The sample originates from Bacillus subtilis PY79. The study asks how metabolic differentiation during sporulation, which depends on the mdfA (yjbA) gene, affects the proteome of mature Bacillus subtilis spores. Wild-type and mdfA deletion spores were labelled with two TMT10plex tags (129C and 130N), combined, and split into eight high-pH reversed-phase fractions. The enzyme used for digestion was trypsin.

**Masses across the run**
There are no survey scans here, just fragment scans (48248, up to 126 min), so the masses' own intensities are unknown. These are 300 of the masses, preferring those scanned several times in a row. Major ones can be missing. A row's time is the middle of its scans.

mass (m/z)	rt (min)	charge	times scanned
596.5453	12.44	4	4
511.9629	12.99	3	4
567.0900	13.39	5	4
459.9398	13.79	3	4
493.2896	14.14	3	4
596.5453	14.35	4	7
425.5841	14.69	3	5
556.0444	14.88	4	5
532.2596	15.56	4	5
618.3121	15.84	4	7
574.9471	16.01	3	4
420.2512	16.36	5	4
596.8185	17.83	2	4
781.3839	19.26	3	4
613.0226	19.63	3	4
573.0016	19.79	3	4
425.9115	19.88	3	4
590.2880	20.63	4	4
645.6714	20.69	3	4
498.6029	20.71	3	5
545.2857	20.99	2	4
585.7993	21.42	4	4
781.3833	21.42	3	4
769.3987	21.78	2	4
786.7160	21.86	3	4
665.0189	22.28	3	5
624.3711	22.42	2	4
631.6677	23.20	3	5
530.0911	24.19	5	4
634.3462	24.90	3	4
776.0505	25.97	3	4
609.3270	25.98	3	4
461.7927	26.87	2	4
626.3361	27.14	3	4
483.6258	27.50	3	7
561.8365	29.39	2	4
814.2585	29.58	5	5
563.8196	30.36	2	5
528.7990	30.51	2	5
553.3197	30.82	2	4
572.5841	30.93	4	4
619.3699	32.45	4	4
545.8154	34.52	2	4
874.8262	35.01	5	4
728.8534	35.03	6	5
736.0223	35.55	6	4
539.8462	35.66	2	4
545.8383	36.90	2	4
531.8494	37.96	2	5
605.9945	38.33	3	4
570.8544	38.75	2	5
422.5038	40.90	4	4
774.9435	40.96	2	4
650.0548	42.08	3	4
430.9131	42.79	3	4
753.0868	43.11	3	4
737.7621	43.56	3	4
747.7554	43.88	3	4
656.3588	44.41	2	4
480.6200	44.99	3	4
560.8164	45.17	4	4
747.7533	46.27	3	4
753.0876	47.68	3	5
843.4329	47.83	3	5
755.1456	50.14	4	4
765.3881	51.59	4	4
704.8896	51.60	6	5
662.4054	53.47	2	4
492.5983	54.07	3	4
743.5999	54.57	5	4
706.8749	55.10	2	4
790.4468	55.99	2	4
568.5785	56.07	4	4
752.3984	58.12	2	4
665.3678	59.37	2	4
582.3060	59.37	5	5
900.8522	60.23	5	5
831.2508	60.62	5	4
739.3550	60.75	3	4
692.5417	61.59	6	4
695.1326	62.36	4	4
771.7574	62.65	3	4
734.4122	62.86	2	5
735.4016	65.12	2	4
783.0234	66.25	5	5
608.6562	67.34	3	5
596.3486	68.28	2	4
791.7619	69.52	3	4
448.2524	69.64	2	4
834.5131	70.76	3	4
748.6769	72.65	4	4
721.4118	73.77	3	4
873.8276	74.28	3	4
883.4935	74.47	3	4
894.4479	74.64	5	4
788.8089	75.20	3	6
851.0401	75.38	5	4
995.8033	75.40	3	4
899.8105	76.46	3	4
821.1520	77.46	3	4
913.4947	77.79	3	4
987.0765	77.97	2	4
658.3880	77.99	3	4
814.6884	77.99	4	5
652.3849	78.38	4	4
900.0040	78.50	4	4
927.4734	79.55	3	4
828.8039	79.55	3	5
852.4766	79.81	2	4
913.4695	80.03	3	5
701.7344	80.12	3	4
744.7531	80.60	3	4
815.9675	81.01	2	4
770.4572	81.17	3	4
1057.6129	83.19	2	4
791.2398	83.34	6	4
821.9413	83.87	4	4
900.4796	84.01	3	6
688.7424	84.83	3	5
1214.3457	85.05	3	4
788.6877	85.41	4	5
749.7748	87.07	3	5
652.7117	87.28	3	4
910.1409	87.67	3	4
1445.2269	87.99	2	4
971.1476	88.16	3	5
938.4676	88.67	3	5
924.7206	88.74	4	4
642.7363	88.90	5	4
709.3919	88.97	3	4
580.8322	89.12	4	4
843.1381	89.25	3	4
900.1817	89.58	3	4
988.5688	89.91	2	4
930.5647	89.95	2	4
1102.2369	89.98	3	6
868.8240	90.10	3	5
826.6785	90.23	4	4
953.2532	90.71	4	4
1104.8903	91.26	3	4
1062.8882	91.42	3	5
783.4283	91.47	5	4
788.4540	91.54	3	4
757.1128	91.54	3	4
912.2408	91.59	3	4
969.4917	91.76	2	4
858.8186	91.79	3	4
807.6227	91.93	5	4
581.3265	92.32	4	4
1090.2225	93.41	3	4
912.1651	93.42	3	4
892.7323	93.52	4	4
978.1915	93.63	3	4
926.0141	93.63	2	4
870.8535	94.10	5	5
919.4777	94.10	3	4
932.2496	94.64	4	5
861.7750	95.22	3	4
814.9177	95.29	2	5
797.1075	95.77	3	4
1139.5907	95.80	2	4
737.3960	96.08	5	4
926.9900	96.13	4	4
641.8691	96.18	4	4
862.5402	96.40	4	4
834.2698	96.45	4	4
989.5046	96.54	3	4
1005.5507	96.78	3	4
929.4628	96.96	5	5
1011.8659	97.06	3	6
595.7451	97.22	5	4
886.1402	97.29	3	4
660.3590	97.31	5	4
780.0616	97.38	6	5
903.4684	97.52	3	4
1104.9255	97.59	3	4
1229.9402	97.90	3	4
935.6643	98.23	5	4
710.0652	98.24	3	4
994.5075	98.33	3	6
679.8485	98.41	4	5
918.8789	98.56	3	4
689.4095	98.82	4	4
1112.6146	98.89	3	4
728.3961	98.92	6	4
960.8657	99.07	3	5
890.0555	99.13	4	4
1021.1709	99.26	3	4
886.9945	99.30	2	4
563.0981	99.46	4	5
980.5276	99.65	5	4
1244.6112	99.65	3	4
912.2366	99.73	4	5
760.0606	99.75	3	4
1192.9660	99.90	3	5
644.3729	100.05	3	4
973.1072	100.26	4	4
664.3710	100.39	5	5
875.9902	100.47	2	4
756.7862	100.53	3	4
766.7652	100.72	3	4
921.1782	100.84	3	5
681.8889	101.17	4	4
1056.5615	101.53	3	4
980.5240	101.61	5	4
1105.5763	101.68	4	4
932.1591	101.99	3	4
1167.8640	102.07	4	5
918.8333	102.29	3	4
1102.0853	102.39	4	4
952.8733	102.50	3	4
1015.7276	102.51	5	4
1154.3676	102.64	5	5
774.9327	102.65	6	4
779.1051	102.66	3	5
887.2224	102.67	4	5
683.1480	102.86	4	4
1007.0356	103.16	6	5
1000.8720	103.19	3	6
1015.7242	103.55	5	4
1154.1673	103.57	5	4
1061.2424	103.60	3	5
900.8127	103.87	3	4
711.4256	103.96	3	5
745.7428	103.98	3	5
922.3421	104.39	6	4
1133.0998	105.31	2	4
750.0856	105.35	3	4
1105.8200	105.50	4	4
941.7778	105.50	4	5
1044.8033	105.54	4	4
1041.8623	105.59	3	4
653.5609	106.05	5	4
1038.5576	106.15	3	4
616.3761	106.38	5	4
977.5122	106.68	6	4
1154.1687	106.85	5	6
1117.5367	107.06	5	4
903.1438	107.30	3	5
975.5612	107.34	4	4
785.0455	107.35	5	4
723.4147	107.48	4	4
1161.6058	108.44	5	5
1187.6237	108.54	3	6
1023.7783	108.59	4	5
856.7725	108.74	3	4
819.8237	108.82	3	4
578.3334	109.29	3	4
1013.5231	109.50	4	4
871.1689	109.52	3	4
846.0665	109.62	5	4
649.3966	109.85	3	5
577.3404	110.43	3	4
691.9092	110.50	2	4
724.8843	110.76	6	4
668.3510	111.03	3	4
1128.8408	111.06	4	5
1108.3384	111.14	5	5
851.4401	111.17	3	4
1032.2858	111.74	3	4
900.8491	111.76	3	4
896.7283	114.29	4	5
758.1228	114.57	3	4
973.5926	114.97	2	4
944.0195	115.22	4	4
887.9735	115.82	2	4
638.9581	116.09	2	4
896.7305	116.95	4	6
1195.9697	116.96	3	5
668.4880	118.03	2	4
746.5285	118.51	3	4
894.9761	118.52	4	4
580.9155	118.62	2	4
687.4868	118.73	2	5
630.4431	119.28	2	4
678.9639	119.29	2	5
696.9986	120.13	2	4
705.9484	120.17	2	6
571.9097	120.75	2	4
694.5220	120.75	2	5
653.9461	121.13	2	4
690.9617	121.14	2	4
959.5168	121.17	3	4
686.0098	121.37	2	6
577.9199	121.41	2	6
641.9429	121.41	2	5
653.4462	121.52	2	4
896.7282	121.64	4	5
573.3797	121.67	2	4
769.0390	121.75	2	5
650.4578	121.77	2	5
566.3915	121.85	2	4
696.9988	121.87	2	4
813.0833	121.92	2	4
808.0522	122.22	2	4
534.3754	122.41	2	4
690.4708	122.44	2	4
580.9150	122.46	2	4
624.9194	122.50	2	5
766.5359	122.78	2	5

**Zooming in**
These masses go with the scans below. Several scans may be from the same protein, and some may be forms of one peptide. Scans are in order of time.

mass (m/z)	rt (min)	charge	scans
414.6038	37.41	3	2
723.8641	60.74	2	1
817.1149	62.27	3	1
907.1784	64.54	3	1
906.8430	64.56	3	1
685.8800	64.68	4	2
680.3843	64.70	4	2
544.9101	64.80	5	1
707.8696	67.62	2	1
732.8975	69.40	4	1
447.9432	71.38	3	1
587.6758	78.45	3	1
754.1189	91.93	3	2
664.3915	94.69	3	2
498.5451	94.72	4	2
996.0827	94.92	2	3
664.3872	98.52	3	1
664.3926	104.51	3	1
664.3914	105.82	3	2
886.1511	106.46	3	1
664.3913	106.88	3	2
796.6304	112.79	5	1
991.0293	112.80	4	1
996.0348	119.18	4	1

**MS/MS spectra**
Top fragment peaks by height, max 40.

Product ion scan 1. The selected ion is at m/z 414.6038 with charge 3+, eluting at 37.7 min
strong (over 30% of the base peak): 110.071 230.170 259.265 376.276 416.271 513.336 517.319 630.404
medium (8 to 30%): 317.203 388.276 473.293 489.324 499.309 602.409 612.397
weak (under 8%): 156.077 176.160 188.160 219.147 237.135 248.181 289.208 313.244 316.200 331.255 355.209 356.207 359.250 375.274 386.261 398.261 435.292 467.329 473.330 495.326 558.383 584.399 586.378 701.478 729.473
Putative peptide: [TMT6plex]-SVTLVHK[TMT6plex]
Posterior probability: 0.99
Alternative assignments: none in contention
Protein: Isocitrate dehydrogenase [NADP] (icd, P39126)
Annotation: 517.319 -> b3, 513.336 -> y2, 376.276 -> y1, 630.404 -> b4, 416.271 -> b2, 110.071 -> imm(H), 230.170 -> cleaved tag, 499.309 -> b3-18, 317.203 -> b1, 602.409 -> a4, 388.276 -> a2, 489.324 -> a3, 729.473 -> b5, 495.326 -> y2-18, 289.208 -> a1, 701.478 -> a5, 398.261 -> b2-18, 359.250 -> y1-17, 237.135 -> internal VH

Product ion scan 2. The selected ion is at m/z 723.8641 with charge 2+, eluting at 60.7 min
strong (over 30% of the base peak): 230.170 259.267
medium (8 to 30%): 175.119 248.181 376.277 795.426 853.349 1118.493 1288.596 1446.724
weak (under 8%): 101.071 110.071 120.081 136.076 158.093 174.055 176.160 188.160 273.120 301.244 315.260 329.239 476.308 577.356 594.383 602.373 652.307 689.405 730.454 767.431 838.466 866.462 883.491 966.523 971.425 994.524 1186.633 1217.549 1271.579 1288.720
Putative peptide: [TMT6plex]-VFTW[Dioxidation]AQYDR
Posterior probability: 0.90
Alternative assignments: none in contention
Protein: Isocitrate dehydrogenase [NADP] (icd, P39126)
Annotation: 230.170 -> cleaved tag, 1446.724 -> prec, 175.119 -> y1, 853.349 -> y6-17, 1118.493 -> y8, 795.426 -> b4, 301.244 -> a1, 329.239 -> b1, 136.076 -> imm(Y), 994.524 -> b6, 476.308 -> b2, 866.462 -> b5, 577.356 -> b3, 120.081 -> imm(F), 971.425 -> y7, 652.307 -> y5, 767.431 -> a4, 838.466 -> a5, 158.093 -> y1-17, 273.120 -> y2-17, 101.071 -> imm(Q), 966.523 -> a6

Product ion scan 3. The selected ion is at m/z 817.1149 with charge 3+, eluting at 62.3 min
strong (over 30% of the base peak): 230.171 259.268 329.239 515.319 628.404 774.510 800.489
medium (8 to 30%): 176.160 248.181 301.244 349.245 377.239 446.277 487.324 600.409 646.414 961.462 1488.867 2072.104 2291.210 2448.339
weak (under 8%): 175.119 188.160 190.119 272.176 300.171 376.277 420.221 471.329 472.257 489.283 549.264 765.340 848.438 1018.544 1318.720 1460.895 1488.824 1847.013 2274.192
Putative peptide: [TMT6plex]-FPETSGIGIK[TMT6plex]PVSEEGTSR
Posterior probability: 0.90
Alternative assignments: none in contention
Protein: Isocitrate dehydrogenase [NADP] (icd, P39126)
Annotation: 230.171 -> cleaved tag, 961.462 -> y9, 377.239 -> b1, 349.245 -> a1, 1318.720 -> y10, 420.221 -> y4, 848.438 -> b6, 1018.544 -> b8, 1847.013 -> y16, 175.119 -> y1, 1488.824 -> y12, 549.264 -> y5, 765.340 -> y7

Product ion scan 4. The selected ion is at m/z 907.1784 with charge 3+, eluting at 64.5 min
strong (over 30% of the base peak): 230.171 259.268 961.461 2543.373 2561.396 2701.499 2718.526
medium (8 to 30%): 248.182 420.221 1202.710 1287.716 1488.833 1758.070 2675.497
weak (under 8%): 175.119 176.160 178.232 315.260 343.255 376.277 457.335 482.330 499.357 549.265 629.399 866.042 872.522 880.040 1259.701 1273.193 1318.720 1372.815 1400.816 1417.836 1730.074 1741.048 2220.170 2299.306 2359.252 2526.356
Putative peptide: [TMT6plex]-IRFPETSGIGIK[TMT6plex]PVSEEGTSR at M+1
Posterior probability: 0.99
Alternative assignments: none in contention
Protein: Isocitrate dehydrogenase [NADP] (icd, P39126)
Annotation: 2718.526 -> prec, 230.171 -> cleaved tag, 961.461 -> y9, 1758.070 -> b12, 420.221 -> y4, 1488.833 -> y12, 175.119 -> y1, 1318.720 -> y10, 1730.074 -> a12, 1400.816 -> b11, 549.265 -> y5, 499.357 -> b2, 1372.815 -> a11, 343.255 -> b1, 2299.306 -> b17, 315.260 -> a1, 482.330 -> b2-17, 2359.252 -> y20-17, 872.522 -> b5, 1741.048 -> b12-17, 629.399 -> b3-17, 2220.170 -> y19

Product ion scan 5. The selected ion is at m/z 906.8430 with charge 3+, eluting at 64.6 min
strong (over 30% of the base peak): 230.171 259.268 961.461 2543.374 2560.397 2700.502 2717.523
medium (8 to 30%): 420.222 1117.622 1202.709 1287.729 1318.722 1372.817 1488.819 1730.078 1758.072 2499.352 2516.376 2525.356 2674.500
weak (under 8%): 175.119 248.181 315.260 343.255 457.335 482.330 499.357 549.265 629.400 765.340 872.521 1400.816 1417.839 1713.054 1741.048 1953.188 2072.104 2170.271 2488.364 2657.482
Against scan 3, the neutral mass is about 269.18 Da heavier. Shared peaks include that scan's y1, y4, y5, y7, y9, y10 and y12. Shifted by that mass: that scan's b6 to 1117.622 (b8 here), b8 to 1287.729 (b10 here).
Putative peptide: [TMT6plex]-IRFPETSGIGIK[TMT6plex]PVSEEGTSR
Posterior probability: 0.99
Alternative assignments: none in contention
Protein: Isocitrate dehydrogenase [NADP] (icd, P39126)
Annotation: 230.171 -> cleaved tag, 961.461 -> y9, 1758.072 -> b12, 1730.078 -> a12, 1488.819 -> y12, 420.222 -> y4, 1287.729 -> b10, 1372.817 -> a11, 1318.722 -> y10, 1117.622 -> b8, 549.265 -> y5, 315.260 -> a1, 1741.048 -> b12-17, 175.119 -> y1, 2170.271 -> b16, 499.357 -> b2, 629.400 -> b3-17, 343.255 -> b1, 765.340 -> y7, 1400.816 -> b11, 872.521 -> b5, 482.330 -> b2-17

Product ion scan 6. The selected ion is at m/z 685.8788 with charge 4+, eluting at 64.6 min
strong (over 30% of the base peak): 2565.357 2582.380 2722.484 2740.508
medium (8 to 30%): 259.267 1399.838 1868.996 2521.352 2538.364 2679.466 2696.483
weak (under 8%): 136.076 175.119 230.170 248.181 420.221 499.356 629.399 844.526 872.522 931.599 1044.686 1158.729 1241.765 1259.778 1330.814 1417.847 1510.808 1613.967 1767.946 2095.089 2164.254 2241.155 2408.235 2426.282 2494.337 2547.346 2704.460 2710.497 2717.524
Putative peptide: [TMT6plex]-IRFPETSGIGIK[TMT6plex]PVSEEGTSR + a sodium ion in place of a proton (+21.982 Da) (site open)
Posterior probability: 0.40
Alternative assignments: other (0.60)
Protein: Isocitrate dehydrogenase [NADP] (icd, P39126), if the peptide is right
Annotation: 2740.508 -> prec, 1868.996 -> y16, 2095.089 -> y18, 230.170 -> cleaved tag, 1767.946 -> y15, 499.356 -> b2, 872.522 -> b5, 175.119 -> y1, 420.221 -> y4, 844.526 -> a5, 629.399 -> b3-17, 1510.808 -> y12

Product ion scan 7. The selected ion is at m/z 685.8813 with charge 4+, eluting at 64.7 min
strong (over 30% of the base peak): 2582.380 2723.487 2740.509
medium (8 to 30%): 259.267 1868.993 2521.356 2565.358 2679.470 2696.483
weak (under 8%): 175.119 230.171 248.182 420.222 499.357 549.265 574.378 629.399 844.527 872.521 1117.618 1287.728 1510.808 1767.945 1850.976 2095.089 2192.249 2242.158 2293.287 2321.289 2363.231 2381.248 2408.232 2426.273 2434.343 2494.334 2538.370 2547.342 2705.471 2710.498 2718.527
Putative peptide: [TMT6plex]-IRFPETSGIGIK[TMT6plex]PVSEEGTSR and a sodium ion in place of a proton (+21.982 Da), position not fixed by the fragments
Posterior probability: 0.40
Alternative assignments: other (0.60)
Protein: Isocitrate dehydrogenase [NADP] (icd, P39126), if the peptide is right
Annotation: 2740.509 -> prec, 1868.993 -> y16, 2095.089 -> y18, 230.171 -> cleaved tag, 499.357 -> b2, 1767.945 -> y15, 872.521 -> b5, 629.399 -> b3-17, 175.119 -> y1, 844.527 -> a5, 2242.158 -> y19, 420.222 -> y4, 1510.808 -> y12, 2321.289 -> b17, 2293.287 -> a17, 1287.728 -> b10, 2192.249 -> b16, 1117.618 -> b8, 1850.976 -> y16-18, 549.265 -> y5, 2381.248 -> y20-17

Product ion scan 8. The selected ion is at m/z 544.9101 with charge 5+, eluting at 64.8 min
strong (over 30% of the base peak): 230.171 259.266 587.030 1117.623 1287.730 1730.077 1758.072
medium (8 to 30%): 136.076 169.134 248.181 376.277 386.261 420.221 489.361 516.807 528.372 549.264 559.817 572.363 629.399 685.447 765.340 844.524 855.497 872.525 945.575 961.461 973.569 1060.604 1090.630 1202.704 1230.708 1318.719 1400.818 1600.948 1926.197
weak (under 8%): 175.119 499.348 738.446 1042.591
Putative peptide: [TMT6plex]-IRFPETSGIGIK[TMT6plex]PVSEEGTSR at M+2
Posterior probability: 0.99
Alternative assignments: none in contention
Protein: Isocitrate dehydrogenase [NADP] (icd, P39126)
Annotation: 1758.072 -> b12, 1117.623 -> b8, 1287.730 -> b10, 230.171 -> cleaved tag, 1730.077 -> a12, 420.221 -> y4, 765.340 -> y7, 1230.708 -> b9, 629.399 -> b3-17, 1060.604 -> b7, 549.264 -> y5, 528.372 -> internal GIK[TMT6plex], 872.525 -> b5, 961.461 -> y9, 1400.818 -> b11, 945.575 -> a6, 973.569 -> b6, 844.524 -> a5, 855.497 -> b5-17, 1318.719 -> y10, 175.119 -> y1, 1042.591 -> b7-18

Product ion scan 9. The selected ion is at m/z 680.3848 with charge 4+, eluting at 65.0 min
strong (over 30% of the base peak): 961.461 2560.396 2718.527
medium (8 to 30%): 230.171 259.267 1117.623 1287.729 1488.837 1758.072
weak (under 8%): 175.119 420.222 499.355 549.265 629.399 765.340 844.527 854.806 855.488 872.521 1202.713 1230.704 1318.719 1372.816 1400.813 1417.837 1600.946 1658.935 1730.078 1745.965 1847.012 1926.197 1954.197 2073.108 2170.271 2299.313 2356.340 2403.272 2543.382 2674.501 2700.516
The same neutral mass as scan 5, at another charge and at about the same time. The peaks in common include that scan's b16, y1, y4, y5, y7, y9, y10 and y12.
Putative peptide: [TMT6plex]-IRFPETSGIGIK[TMT6plex]PVSEEGTSR
Posterior probability: 0.99
Alternative assignments: none in contention
Protein: Isocitrate dehydrogenase [NADP] (icd, P39126)
Annotation: 2718.527 -> prec, 961.461 -> y9, 1758.072 -> b12, 1287.729 -> b10, 1117.623 -> b8, 1488.837 -> y12, 230.171 -> cleaved tag, 629.399 -> b3-17, 765.340 -> y7, 1847.012 -> y16, 1318.719 -> y10, 1372.816 -> a11, 1400.813 -> b11, 1745.965 -> y15, 1230.704 -> b9, 1730.078 -> a12, 499.355 -> b2, 2170.271 -> b16, 1658.935 -> y14, 420.222 -> y4, 2299.313 -> b17, 844.527 -> a5, 872.521 -> b5, 2073.108 -> y18, 1202.713 -> a9, 1954.197 -> b14, 2356.340 -> b18, 1926.197 -> a14, 855.488 -> b5-17, 549.265 -> y5, 175.119 -> y1

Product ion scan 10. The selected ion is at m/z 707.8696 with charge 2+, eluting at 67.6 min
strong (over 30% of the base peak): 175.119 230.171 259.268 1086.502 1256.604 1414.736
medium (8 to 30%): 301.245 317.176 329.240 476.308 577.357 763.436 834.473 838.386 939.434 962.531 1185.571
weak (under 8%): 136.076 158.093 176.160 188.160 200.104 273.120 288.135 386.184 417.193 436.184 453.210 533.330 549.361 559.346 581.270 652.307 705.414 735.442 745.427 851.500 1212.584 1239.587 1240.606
Compared with scan 2, this peptide measures about 31.99 Da lighter. The peaks in common include scan 2's b1, b2, b3, y1 and y5. Shifted by that mass: scan 2's b4 to 763.436, b5 to 834.473, b6 to 962.531, y7 to 939.434, y8 to 1086.502.
Putative peptide: [TMT6plex]-VFTWAQYDR
Posterior probability: 0.99
Alternative assignments: none in contention
Protein: Isocitrate dehydrogenase [NADP] (icd, P39126)
Annotation: 1414.736 -> prec, 230.171 -> cleaved tag, 1086.502 -> y8, 175.119 -> y1, 577.357 -> b3, 329.240 -> b1, 301.245 -> a1, 834.473 -> b5, 763.436 -> b4, 476.308 -> b2, 939.434 -> y7, 962.531 -> b6, 838.386 -> y6, 735.442 -> a4, 136.076 -> imm(Y), 273.120 -> y2-17, 652.307 -> y5, 158.093 -> y1-17, 436.184 -> y3-17, 745.427 -> b4-18, 559.346 -> b3-18, 453.210 -> y3, 200.104 -> internal AQ, 549.361 -> a3, 288.135 -> internal TW, 581.270 -> y4, 386.184 -> internal WAQ

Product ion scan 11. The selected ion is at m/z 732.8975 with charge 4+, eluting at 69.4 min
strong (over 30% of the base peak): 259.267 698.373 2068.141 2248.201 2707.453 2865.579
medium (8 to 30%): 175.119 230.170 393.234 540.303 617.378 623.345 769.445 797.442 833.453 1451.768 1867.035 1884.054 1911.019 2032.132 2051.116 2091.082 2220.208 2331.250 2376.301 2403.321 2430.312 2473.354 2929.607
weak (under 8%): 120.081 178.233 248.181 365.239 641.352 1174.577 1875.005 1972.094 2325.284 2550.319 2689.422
Putative peptide: [TMT6plex]-YFTGVPSPVK[TMT6plex]RPEDTDM[Oxidation]VIFR
Posterior probability: 0.90
Alternative assignments: none in contention
Protein: Isocitrate dehydrogenase [NADP] (icd, P39126)
Annotation: 2068.141 -> y16-64, 698.373 -> b4, 2248.201 -> b16, 230.170 -> cleaved tag, 2032.132 -> b14, 797.442 -> b5, 617.378 -> y5-64, 833.453 -> y7-64, 393.234 -> b1, 175.119 -> y1, 2220.208 -> a16, 1884.054 -> y14-64, 2430.312 -> b18-64, 769.445 -> a5, 2331.250 -> b17-64, 540.303 -> b2, 623.345 -> b3-18, 120.081 -> imm(F), 1174.577 -> y10-64, 641.352 -> b3, 2325.284 -> y19-64, 365.239 -> a1

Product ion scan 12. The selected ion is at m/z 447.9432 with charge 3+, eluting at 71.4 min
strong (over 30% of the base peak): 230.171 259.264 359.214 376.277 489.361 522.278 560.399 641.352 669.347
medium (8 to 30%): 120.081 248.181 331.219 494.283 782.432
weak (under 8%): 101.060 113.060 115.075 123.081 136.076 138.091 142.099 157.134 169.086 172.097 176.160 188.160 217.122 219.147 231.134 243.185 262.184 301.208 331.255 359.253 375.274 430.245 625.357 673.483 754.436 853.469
Putative peptide: [TMT6plex]-EYFIAIK[TMT6plex]
Posterior probability: 0.99
Alternative assignments: none in contention
Protein: Isocitrate dehydrogenase [NADP] (icd, P39126)
Annotation: 669.347 -> b3, 522.278 -> b2, 376.277 -> y1, 560.399 -> y3, 359.214 -> b1, 489.361 -> y2, 641.352 -> a3, 230.171 -> cleaved tag, 120.081 -> imm(F), 494.283 -> a2, 782.432 -> b4, 331.219 -> a1, 754.436 -> a4, 853.469 -> b5, 136.076 -> imm(Y), 673.483 -> y4, 359.253 -> y1-17

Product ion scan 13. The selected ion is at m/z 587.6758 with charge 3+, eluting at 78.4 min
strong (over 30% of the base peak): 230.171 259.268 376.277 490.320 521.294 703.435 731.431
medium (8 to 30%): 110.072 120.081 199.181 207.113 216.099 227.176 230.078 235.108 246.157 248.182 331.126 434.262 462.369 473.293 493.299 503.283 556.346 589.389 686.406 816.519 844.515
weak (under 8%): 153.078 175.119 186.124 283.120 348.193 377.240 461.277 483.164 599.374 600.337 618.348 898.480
Putative peptide: LISFLQNELNVNK[TMT6plex]
Posterior probability: 0.99
Alternative assignments: none in contention
Protein: Isocitrate dehydrogenase [NADP] (icd, P39126)
Annotation: 703.435 -> y4, 490.320 -> y2, 230.171 -> cleaved tag, 376.277 -> y1, 199.181 -> a2, 589.389 -> y3, 816.519 -> y5, 556.346 -> b5-18, 120.081 -> imm(F), 473.293 -> y2-17, 227.176 -> b2, 686.406 -> y4-17, 235.108 -> internal SF, 207.113 -> internal SF-28, 348.193 -> internal ISF, 461.277 -> b4

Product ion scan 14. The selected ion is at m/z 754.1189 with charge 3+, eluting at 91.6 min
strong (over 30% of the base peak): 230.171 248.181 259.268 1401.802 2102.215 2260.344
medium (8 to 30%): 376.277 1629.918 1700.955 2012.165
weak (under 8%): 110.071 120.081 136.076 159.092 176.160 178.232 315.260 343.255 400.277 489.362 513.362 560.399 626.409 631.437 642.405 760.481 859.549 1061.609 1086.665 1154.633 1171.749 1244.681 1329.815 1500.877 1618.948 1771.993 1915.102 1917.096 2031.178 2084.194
Putative peptide: no peptide assigned

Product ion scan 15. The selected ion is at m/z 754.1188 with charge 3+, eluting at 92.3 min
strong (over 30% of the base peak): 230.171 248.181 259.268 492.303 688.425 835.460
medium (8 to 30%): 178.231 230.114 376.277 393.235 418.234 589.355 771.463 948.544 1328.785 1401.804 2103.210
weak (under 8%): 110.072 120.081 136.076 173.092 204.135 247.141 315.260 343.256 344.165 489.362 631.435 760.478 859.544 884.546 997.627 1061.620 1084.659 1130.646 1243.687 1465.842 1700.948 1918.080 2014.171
Putative peptide: unassigned

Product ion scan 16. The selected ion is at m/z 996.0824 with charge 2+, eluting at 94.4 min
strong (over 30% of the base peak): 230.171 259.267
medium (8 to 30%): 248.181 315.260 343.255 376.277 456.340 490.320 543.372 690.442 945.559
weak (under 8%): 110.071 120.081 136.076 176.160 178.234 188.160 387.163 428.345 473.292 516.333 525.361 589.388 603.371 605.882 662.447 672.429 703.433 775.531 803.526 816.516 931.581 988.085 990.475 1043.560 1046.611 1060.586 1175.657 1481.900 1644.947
Compared with scan 13, the neutral mass is about 230.14 Da heavier. Shared peaks include scan 13's y1, y2, y3, y4 and y5.
Putative peptide: [TMT6plex]-LISFLQN[Deamidated]ELNVNK[TMT6plex]
Posterior probability: 0.99
Alternative assignments: none in contention
Protein: Isocitrate dehydrogenase [NADP] (icd, P39126)
Annotation: 230.171 -> cleaved tag, 343.255 -> b1, 543.372 -> b3, 376.277 -> y1, 456.340 -> b2, 315.260 -> a1, 490.320 -> y2, 945.559 -> y6, 690.442 -> b4, 803.526 -> b5, 703.433 -> y4, 1060.586 -> y7, 1046.611 -> b7, 662.447 -> a4, 816.516 -> y5, 589.388 -> y3, 672.429 -> b4-18, 931.581 -> b6, 428.345 -> a2, 525.361 -> b3-18, 120.081 -> imm(F), 775.531 -> a5, 1175.657 -> b8, 1043.560 -> y7-17, 473.292 -> y2-17

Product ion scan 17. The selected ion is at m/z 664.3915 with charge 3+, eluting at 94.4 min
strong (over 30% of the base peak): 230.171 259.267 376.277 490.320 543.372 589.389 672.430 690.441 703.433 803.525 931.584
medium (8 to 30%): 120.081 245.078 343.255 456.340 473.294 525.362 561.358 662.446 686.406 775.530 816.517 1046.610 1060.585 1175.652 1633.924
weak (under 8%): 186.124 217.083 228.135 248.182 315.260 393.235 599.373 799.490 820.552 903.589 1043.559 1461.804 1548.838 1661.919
The same neutral mass as scan 16, at another charge and at about the same time. Recurring here: that scan's b7, b8, y1, y2, y3, y4, y5 and y7.
Putative peptide: [TMT6plex]-LISFLQN[Deamidated]ELNVNK[TMT6plex]
Posterior probability: 0.99
Alternative assignments: none in contention
Protein: Isocitrate dehydrogenase [NADP] (icd, P39126)
Annotation: 690.441 -> b4, 490.320 -> y2, 803.525 -> b5, 543.372 -> b3, 230.171 -> cleaved tag, 703.433 -> y4, 376.277 -> y1, 672.430 -> b4-18, 589.389 -> y3, 931.584 -> b6, 456.340 -> b2, 662.446 -> a4, 343.255 -> b1, 1175.652 -> b8, 816.517 -> y5, 120.081 -> imm(F), 525.362 -> b3-18, 1046.610 -> b7, 775.530 -> a5, 1060.585 -> y7, 686.406 -> y4-17, 245.078 -> internal N[Deamidated]E, 473.294 -> y2-17, 228.135 -> internal LN, 217.083 -> internal N[Deamidated]E-28, 315.260 -> a1, 903.589 -> a6, 1043.559 -> y7-17, 799.490 -> y5-17

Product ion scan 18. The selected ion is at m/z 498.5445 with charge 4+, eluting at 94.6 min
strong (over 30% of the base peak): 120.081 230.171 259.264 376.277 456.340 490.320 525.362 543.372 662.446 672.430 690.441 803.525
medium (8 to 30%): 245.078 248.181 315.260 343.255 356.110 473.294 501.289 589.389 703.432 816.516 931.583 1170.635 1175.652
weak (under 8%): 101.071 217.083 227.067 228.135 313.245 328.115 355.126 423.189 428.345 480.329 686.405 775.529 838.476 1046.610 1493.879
Same neutral mass as scan 16, in a different charge state and at about the same time. Recurring here: scan 16's b6, b7, b8, y1, y2, y3, y4 and y5.
Putative peptide: [TMT6plex]-LISFLQN[Deamidated]ELNVNK[TMT6plex]
Posterior probability: 0.95
Alternative assignments: none in contention
Protein: Isocitrate dehydrogenase [NADP] (icd, P39126)
Annotation: 690.441 -> b4, 490.320 -> y2, 543.372 -> b3, 376.277 -> y1, 230.171 -> cleaved tag, 803.525 -> b5, 525.362 -> b3-18, 120.081 -> imm(F), 672.430 -> b4-18, 456.340 -> b2, 662.446 -> a4, 343.255 -> b1, 589.389 -> y3, 931.583 -> b6, 473.294 -> y2-17, 703.432 -> y4, 245.078 -> internal N[Deamidated]E, 1170.635 -> y8-18, 1175.652 -> b8, 816.516 -> y5, 315.260 -> a1, 686.405 -> y4-17, 217.083 -> internal N[Deamidated]E-28, 228.135 -> internal LN, 775.529 -> a5, 101.071 -> imm(Q), 1046.610 -> b7, 227.067 -> internal N[Deamidated]E-18, 428.345 -> a2

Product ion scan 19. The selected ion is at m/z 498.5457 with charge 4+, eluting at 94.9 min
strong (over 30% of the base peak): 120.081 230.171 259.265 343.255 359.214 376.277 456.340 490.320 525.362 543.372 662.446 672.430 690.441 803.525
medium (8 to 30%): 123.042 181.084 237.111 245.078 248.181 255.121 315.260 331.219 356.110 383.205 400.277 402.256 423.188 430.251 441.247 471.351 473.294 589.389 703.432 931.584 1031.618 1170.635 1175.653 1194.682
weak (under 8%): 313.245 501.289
Same neutral mass as scan 17, at another charge and at about the same time. The peaks in common include that scan's b4, b5, b6, b8, y1, y2, y3 and y4.
Putative peptide: [TMT6plex]-LISFLQN[Deamidated]ELNVNK[TMT6plex]
Posterior probability: 0.90
Alternative assignments: none in contention
Protein: Isocitrate dehydrogenase [NADP] (icd, P39126)
Annotation: 690.441 -> b4, 490.320 -> y2, 543.372 -> b3, 230.171 -> cleaved tag, 376.277 -> y1, 525.362 -> b3-18, 803.525 -> b5, 456.340 -> b2, 343.255 -> b1, 120.081 -> imm(F), 672.430 -> b4-18, 662.446 -> a4, 589.389 -> y3, 931.584 -> b6, 473.294 -> y2-17, 441.247 -> internal LNVN, 703.432 -> y4, 245.078 -> internal N[Deamidated]E, 1175.653 -> b8, 315.260 -> a1, 1170.635 -> y8-18

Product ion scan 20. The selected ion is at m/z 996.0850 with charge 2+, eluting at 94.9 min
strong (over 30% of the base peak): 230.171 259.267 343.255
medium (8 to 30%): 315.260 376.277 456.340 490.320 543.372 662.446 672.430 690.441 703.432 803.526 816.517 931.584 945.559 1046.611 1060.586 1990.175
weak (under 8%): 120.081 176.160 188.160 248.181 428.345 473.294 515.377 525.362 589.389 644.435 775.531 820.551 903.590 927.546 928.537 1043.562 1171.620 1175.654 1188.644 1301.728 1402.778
The same neutral mass as scan 19, in a different charge state and at about the same time. The peaks in common include that scan's b4, b5, b6, b8, y1, y2, y3 and y4.
Putative peptide: [TMT6plex]-LISFLQN[Deamidated]ELNVNK[TMT6plex]
Posterior probability: 0.99
Alternative assignments: none in contention
Protein: Isocitrate dehydrogenase [NADP] (icd, P39126)
Annotation: 230.171 -> cleaved tag, 343.255 -> b1, 543.372 -> b3, 456.340 -> b2, 945.559 -> y6, 315.260 -> a1, 690.441 -> b4, 490.320 -> y2, 803.526 -> b5, 376.277 -> y1, 1046.611 -> b7, 1060.586 -> y7, 662.446 -> a4, 931.584 -> b6, 816.517 -> y5, 672.430 -> b4-18, 703.432 -> y4, 589.389 -> y3, 428.345 -> a2, 525.362 -> b3-18, 1175.654 -> b8, 1188.644 -> y8, 775.531 -> a5, 1043.562 -> y7-17, 1171.620 -> y8-17, 1402.778 -> b10, 927.546 -> y6-18, 1301.728 -> y9, 515.377 -> a3, 120.081 -> imm(F), 473.294 -> y2-17, 903.590 -> a6, 928.537 -> y6-17

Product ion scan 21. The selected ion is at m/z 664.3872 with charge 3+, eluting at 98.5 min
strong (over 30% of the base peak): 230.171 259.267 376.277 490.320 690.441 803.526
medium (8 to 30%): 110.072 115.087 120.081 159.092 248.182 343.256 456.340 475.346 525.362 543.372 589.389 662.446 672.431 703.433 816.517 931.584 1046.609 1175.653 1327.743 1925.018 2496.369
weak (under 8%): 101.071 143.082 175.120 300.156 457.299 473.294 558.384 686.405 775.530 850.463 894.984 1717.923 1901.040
Same neutral mass as scan 18, in a different charge state, but 4 min later. The peaks in common include scan 18's b6, b7, b8, y1, y2, y3, y4 and y5.
Putative peptide: [TMT6plex]-LISFLQN[Deamidated]ELNVNK[TMT6plex]
Posterior probability: 0.98
Alternative assignments: none in contention
Protein: Isocitrate dehydrogenase [NADP] (icd, P39126)
Annotation: 690.441 -> b4, 376.277 -> y1, 230.171 -> cleaved tag, 490.320 -> y2, 803.526 -> b5, 543.372 -> b3, 703.433 -> y4, 589.389 -> y3, 931.584 -> b6, 120.081 -> imm(F), 343.256 -> b1, 672.431 -> b4-18, 456.340 -> b2, 662.446 -> a4, 1175.653 -> b8, 1046.609 -> b7, 816.517 -> y5, 525.362 -> b3-18, 473.294 -> y2-17, 686.405 -> y4-17, 101.071 -> imm(Q), 775.530 -> a5

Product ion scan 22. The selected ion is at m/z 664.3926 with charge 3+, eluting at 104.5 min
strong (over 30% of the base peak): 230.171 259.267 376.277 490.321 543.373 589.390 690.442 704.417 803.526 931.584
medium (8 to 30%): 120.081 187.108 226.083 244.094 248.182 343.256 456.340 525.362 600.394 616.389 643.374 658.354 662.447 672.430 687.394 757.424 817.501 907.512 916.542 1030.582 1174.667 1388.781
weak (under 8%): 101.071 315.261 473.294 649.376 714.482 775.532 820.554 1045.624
The same neutral mass as scan 20, at another charge, but 10 min later. A modification may sit on another residue here, which would move the fragments between the two sites. Shared peaks include scan 20's b2, b3, b4, b5, b6, y1, y2 and y3.
Putative peptide: [TMT6plex]-LISFLQNELN[Deamidated]VNK[TMT6plex]
Posterior probability: 0.99
Alternative assignments: none in contention
Protein: Isocitrate dehydrogenase [NADP] (icd, P39126)
Annotation: 690.442 -> b4, 490.321 -> y2, 704.417 -> y4, 803.526 -> b5, 230.171 -> cleaved tag, 543.373 -> b3, 376.277 -> y1, 931.584 -> b6, 589.390 -> y3, 672.430 -> b4-18, 456.340 -> b2, 817.501 -> y5, 120.081 -> imm(F), 662.447 -> a4, 1174.667 -> b8, 343.256 -> b1, 525.362 -> b3-18, 226.083 -> internal NE-18, 687.394 -> y4-17, 244.094 -> internal NE, 775.532 -> a5, 473.294 -> y2-17, 1045.624 -> b7, 101.071 -> imm(Q), 315.261 -> a1

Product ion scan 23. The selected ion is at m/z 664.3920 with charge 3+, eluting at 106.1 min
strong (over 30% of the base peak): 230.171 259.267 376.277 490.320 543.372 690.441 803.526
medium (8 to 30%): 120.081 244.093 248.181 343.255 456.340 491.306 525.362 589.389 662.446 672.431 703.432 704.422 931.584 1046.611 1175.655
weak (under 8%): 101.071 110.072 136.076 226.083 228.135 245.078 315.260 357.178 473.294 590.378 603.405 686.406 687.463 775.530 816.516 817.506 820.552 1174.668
The same neutral mass as scan 19, in a different charge state, but 11 min later. The peaks in common include scan 19's b4, b5, b6, b8, y1, y2, y3 and y4.
Putative peptide: [TMT6plex]-LISFLQN[Deamidated]ELNVNK[TMT6plex]
Posterior probability: 0.98
Alternative assignments: none in contention
Protein: Isocitrate dehydrogenase [NADP] (icd, P39126)
Annotation: 690.441 -> b4, 803.526 -> b5, 490.320 -> y2, 543.372 -> b3, 376.277 -> y1, 230.171 -> cleaved tag, 672.431 -> b4-18, 1046.611 -> b7, 931.584 -> b6, 703.432 -> y4, 456.340 -> b2, 589.389 -> y3, 1175.655 -> b8, 662.446 -> a4, 120.081 -> imm(F), 343.255 -> b1, 525.362 -> b3-18, 244.093 -> internal QN[Deamidated], 473.294 -> y2-17, 245.078 -> internal N[Deamidated]E, 775.530 -> a5, 686.406 -> y4-17, 816.516 -> y5, 228.135 -> internal LN, 315.260 -> a1, 101.071 -> imm(Q), 357.178 -> internal LQN[Deamidated]

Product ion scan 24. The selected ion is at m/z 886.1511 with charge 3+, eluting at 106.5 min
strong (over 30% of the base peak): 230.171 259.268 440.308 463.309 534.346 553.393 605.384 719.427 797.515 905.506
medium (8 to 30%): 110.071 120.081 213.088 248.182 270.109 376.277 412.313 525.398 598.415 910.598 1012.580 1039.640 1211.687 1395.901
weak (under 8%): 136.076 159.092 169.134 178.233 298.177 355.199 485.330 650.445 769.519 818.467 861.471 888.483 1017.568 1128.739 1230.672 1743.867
Putative peptide: [TMT6plex]-PIIPFIEGDGTGPDIWNAASK[TMT6plex]
Posterior probability: 0.99
Alternative assignments: none in contention
Protein: Isocitrate dehydrogenase [NADP] (icd, P39126)
Annotation: 553.393 -> b3, 440.308 -> b2, 230.171 -> cleaved tag, 797.515 -> b5, 719.427 -> y5, 905.506 -> y6, 534.346 -> y3, 463.309 -> y2, 605.384 -> y4, 376.277 -> y1, 910.598 -> b6, 412.313 -> a2, 1039.640 -> b7, 525.398 -> a3, 270.109 -> internal GPD, 213.088 -> internal PD, 120.081 -> imm(F), 1211.687 -> b9, 159.092 -> imm(W), 769.519 -> a5, 1230.672 -> y9, 650.445 -> b4, 888.483 -> y6-17

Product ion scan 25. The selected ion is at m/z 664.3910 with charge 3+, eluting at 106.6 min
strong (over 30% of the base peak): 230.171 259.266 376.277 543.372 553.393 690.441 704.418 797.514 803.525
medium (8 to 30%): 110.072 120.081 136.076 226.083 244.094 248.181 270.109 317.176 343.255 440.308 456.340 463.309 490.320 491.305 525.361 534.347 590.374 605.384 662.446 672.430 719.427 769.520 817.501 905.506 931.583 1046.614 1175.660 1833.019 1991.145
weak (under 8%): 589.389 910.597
Same neutral mass as scan 16, in a different charge state, but 12 min later. A modification may sit on another residue here, which would move the fragments between the two sites. Shared peaks include that scan's b1, b2, b3, b4, b5, b6 and y1.
Putative peptide: [TMT6plex]-LISFLQNELNVN[Deamidated]K[TMT6plex]
Posterior probability: 0.55
Alternative assignments: [TMT6plex]-LISFLQNELN[Deamidated]VNK[TMT6plex] (0.40)
Protein: Isocitrate dehydrogenase [NADP] (icd, P39126)
Annotation for the leading candidate: 690.441 -> b4, 376.277 -> y1, 803.525 -> b5, 230.171 -> cleaved tag, 543.372 -> b3, 704.418 -> y4, 491.305 -> y2, 931.583 -> b6, 672.430 -> b4-18, 456.340 -> b2, 120.081 -> imm(F), 343.255 -> b1, 590.374 -> y3, 662.446 -> a4, 525.361 -> b3-18, 817.501 -> y5, 226.083 -> internal NE-18, 244.094 -> internal NE

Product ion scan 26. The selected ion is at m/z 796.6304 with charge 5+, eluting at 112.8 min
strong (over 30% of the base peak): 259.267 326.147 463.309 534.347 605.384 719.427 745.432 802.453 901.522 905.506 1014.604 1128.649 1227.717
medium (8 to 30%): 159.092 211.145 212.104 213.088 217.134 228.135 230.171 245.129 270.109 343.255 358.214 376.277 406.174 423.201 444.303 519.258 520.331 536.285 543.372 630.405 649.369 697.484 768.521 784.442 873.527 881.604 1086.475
Compared with scan 24, this peptide measures about 1322.68 Da heavier. The peaks in common include that scan's y1, y2, y3, y4, y5 and y6.
Putative peptide: [TMT6plex]-ITVSN[Deamidated]GVLNVPNNPIIPFIEGDGTGPDIWNAASK[TMT6plex]
Posterior probability: 0.90
Alternative assignments: none in contention
Protein: Isocitrate dehydrogenase [NADP] (icd, P39126)
Annotation: 901.522 -> b7, 802.453 -> b6, 463.309 -> y2, 534.347 -> y3, 1128.649 -> b9, 1227.717 -> b10, 719.427 -> y5, 745.432 -> b5, 326.147 -> internal PNN, 605.384 -> y4, 905.506 -> y6, 1014.604 -> b8, 376.277 -> y1, 543.372 -> b3, 245.129 -> internal PF, 230.171 -> cleaved tag, 873.527 -> a7, 630.405 -> b4, 217.134 -> internal PF-28, 159.092 -> imm(W), 444.303 -> b2, 212.104 -> internal PN, 536.285 -> internal PNNPI, 213.088 -> internal PD, 649.369 -> internal PNNPII, 343.255 -> b1, 270.109 -> internal GPD, 423.201 -> internal PNNP, 228.135 -> internal LN, 784.442 -> b6-18, 358.214 -> internal IPF, 211.145 -> internal PI

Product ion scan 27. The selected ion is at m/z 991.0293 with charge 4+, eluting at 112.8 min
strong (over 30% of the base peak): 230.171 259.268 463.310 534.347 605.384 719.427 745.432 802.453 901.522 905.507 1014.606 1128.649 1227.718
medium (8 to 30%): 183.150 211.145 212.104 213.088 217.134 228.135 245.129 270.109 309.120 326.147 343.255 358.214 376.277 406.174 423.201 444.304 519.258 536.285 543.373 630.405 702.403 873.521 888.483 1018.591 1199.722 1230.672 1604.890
Putative peptide: [TMT6plex]-ITVSN[Ammonia-loss]GVLNVPNNPIIPFIEGDGTGPDIWNAASK[TMT6plex]
Posterior probability: 0.10
Alternative assignments: [TMT6plex]-ITVSNGVLNVPNN[Ammonia-loss]PIIPFIEGDGTGPDIWNAASK[TMT6plex] (0.10); [TMT6plex]-ITVSNGVLN[Ammonia-loss]VPNNPIIPFIEGDGTGPDIWNAASK[TMT6plex] (0.10); [TMT6plex]-ITVSNGVLNVPN[Ammonia-loss]NPIIPFIEGDGTGPDIWNAASK[TMT6plex] (0.10); other (0.60)
Protein: Isocitrate dehydrogenase [NADP] (icd, P39126), if the peptide is right
Annotation for the leading candidate: 905.507 -> y6, 719.427 -> y5, 534.347 -> y3, 463.310 -> y2, 605.384 -> y4, 230.171 -> cleaved tag, 326.147 -> internal PNN, 543.373 -> b3, 376.277 -> y1, 630.405 -> b4, 444.304 -> b2, 888.483 -> y6-17, 343.255 -> b1, 358.214 -> internal IPF, 1018.591 -> y7, 270.109 -> internal GPD, 423.201 -> internal PNNP, 536.285 -> internal PNNPI, 1230.672 -> y9, 702.403 -> y5-17

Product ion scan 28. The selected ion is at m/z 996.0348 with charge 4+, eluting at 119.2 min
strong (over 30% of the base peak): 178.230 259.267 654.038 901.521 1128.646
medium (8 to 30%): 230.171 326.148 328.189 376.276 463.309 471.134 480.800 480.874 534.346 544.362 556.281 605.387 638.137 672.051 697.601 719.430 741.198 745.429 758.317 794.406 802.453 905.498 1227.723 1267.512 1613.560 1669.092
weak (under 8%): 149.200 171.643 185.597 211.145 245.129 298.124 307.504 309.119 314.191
Putative peptide: [TMT6plex]-ITVSN[Deamidated]GVLNVPNNPIIPFIEGDGTGPDIWNAASK[TMT6plex] at M+2
Posterior probability: 0.90
Alternative assignments: none in contention
Protein: Isocitrate dehydrogenase [NADP] (icd, P39126)
Annotation: 1128.646 -> b9, 901.521 -> b7, 1227.723 -> b10, 745.429 -> b5, 230.171 -> cleaved tag, 719.430 -> y5, 605.387 -> y4, 463.309 -> y2, 905.498 -> y6, 802.453 -> b6, 326.148 -> internal PNN, 534.346 -> y3, 376.276 -> y1

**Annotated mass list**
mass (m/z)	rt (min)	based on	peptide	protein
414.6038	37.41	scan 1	[TMT6plex]-SVTLVHK[TMT6plex]	icd
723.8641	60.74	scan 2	[TMT6plex]-VFTW[Dioxidation]AQYDR	icd
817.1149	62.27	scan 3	[TMT6plex]-FPETSGIGIK[TMT6plex]PVSEEGTSR	icd
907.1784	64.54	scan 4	[TMT6plex]-IRFPETSGIGIK[TMT6plex]PVSEEGTSR at M+1	icd
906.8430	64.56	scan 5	[TMT6plex]-IRFPETSGIGIK[TMT6plex]PVSEEGTSR	icd
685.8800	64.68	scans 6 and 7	[TMT6plex]-IRFPETSGIGIK[TMT6plex]PVSEEGTSR + a sodium ion in place of a proton (+21.982 Da) (site open) (only a guess)	icd, if the peptide is right
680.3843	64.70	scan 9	[TMT6plex]-IRFPETSGIGIK[TMT6plex]PVSEEGTSR	icd
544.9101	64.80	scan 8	[TMT6plex]-IRFPETSGIGIK[TMT6plex]PVSEEGTSR at M+2	icd
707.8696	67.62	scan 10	[TMT6plex]-VFTWAQYDR	icd
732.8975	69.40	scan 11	[TMT6plex]-YFTGVPSPVK[TMT6plex]RPEDTDM[Oxidation]VIFR	icd
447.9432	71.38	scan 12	[TMT6plex]-EYFIAIK[TMT6plex]	icd
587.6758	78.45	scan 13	LISFLQNELNVNK[TMT6plex]	icd
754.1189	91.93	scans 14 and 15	unlabelled	-
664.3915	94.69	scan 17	[TMT6plex]-LISFLQN[Deamidated]ELNVNK[TMT6plex]	icd
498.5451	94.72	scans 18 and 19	[TMT6plex]-LISFLQN[Deamidated]ELNVNK[TMT6plex]	icd
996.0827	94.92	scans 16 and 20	[TMT6plex]-LISFLQN[Deamidated]ELNVNK[TMT6plex]	icd
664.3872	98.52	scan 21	[TMT6plex]-LISFLQN[Deamidated]ELNVNK[TMT6plex]	icd
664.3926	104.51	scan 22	[TMT6plex]-LISFLQNELN[Deamidated]VNK[TMT6plex]	icd
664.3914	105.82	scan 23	[TMT6plex]-LISFLQN[Deamidated]ELNVNK[TMT6plex]	icd
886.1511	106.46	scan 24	[TMT6plex]-PIIPFIEGDGTGPDIWNAASK[TMT6plex]	icd
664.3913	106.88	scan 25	[TMT6plex]-LISFLQNELNVN[Deamidated]K[TMT6plex] (site uncertain)	icd
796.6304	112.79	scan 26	[TMT6plex]-ITVSN[Deamidated]GVLNVPNNPIIPFIEGDGTGPDIWNAASK[TMT6plex]	icd
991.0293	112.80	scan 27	[TMT6plex]-ITVSN[Ammonia-loss]GVLNVPNNPIIPFIEGDGTGPDIWNAASK[TMT6plex] (only a guess)	icd, if the peptide is right
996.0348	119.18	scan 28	[TMT6plex]-ITVSN[Deamidated]GVLNVPNNPIIPFIEGDGTGPDIWNAASK[TMT6plex] at M+2	icd

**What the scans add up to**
- Scans 1, 2, 3, 4, 5, 8, 9, 10, 11, 12, 13, 16, 17, 18, 19, 20, 21, 22, 23, 24, 25, 26 and 28: 9 peptides of Isocitrate dehydrogenase [NADP] (icd, P39126). These scans cover residues 7-40, 85-91, 124-144, 166-199, 215-221 and 248-256 of its 423 residues. Scans 6, 7 and 27 may belong here too.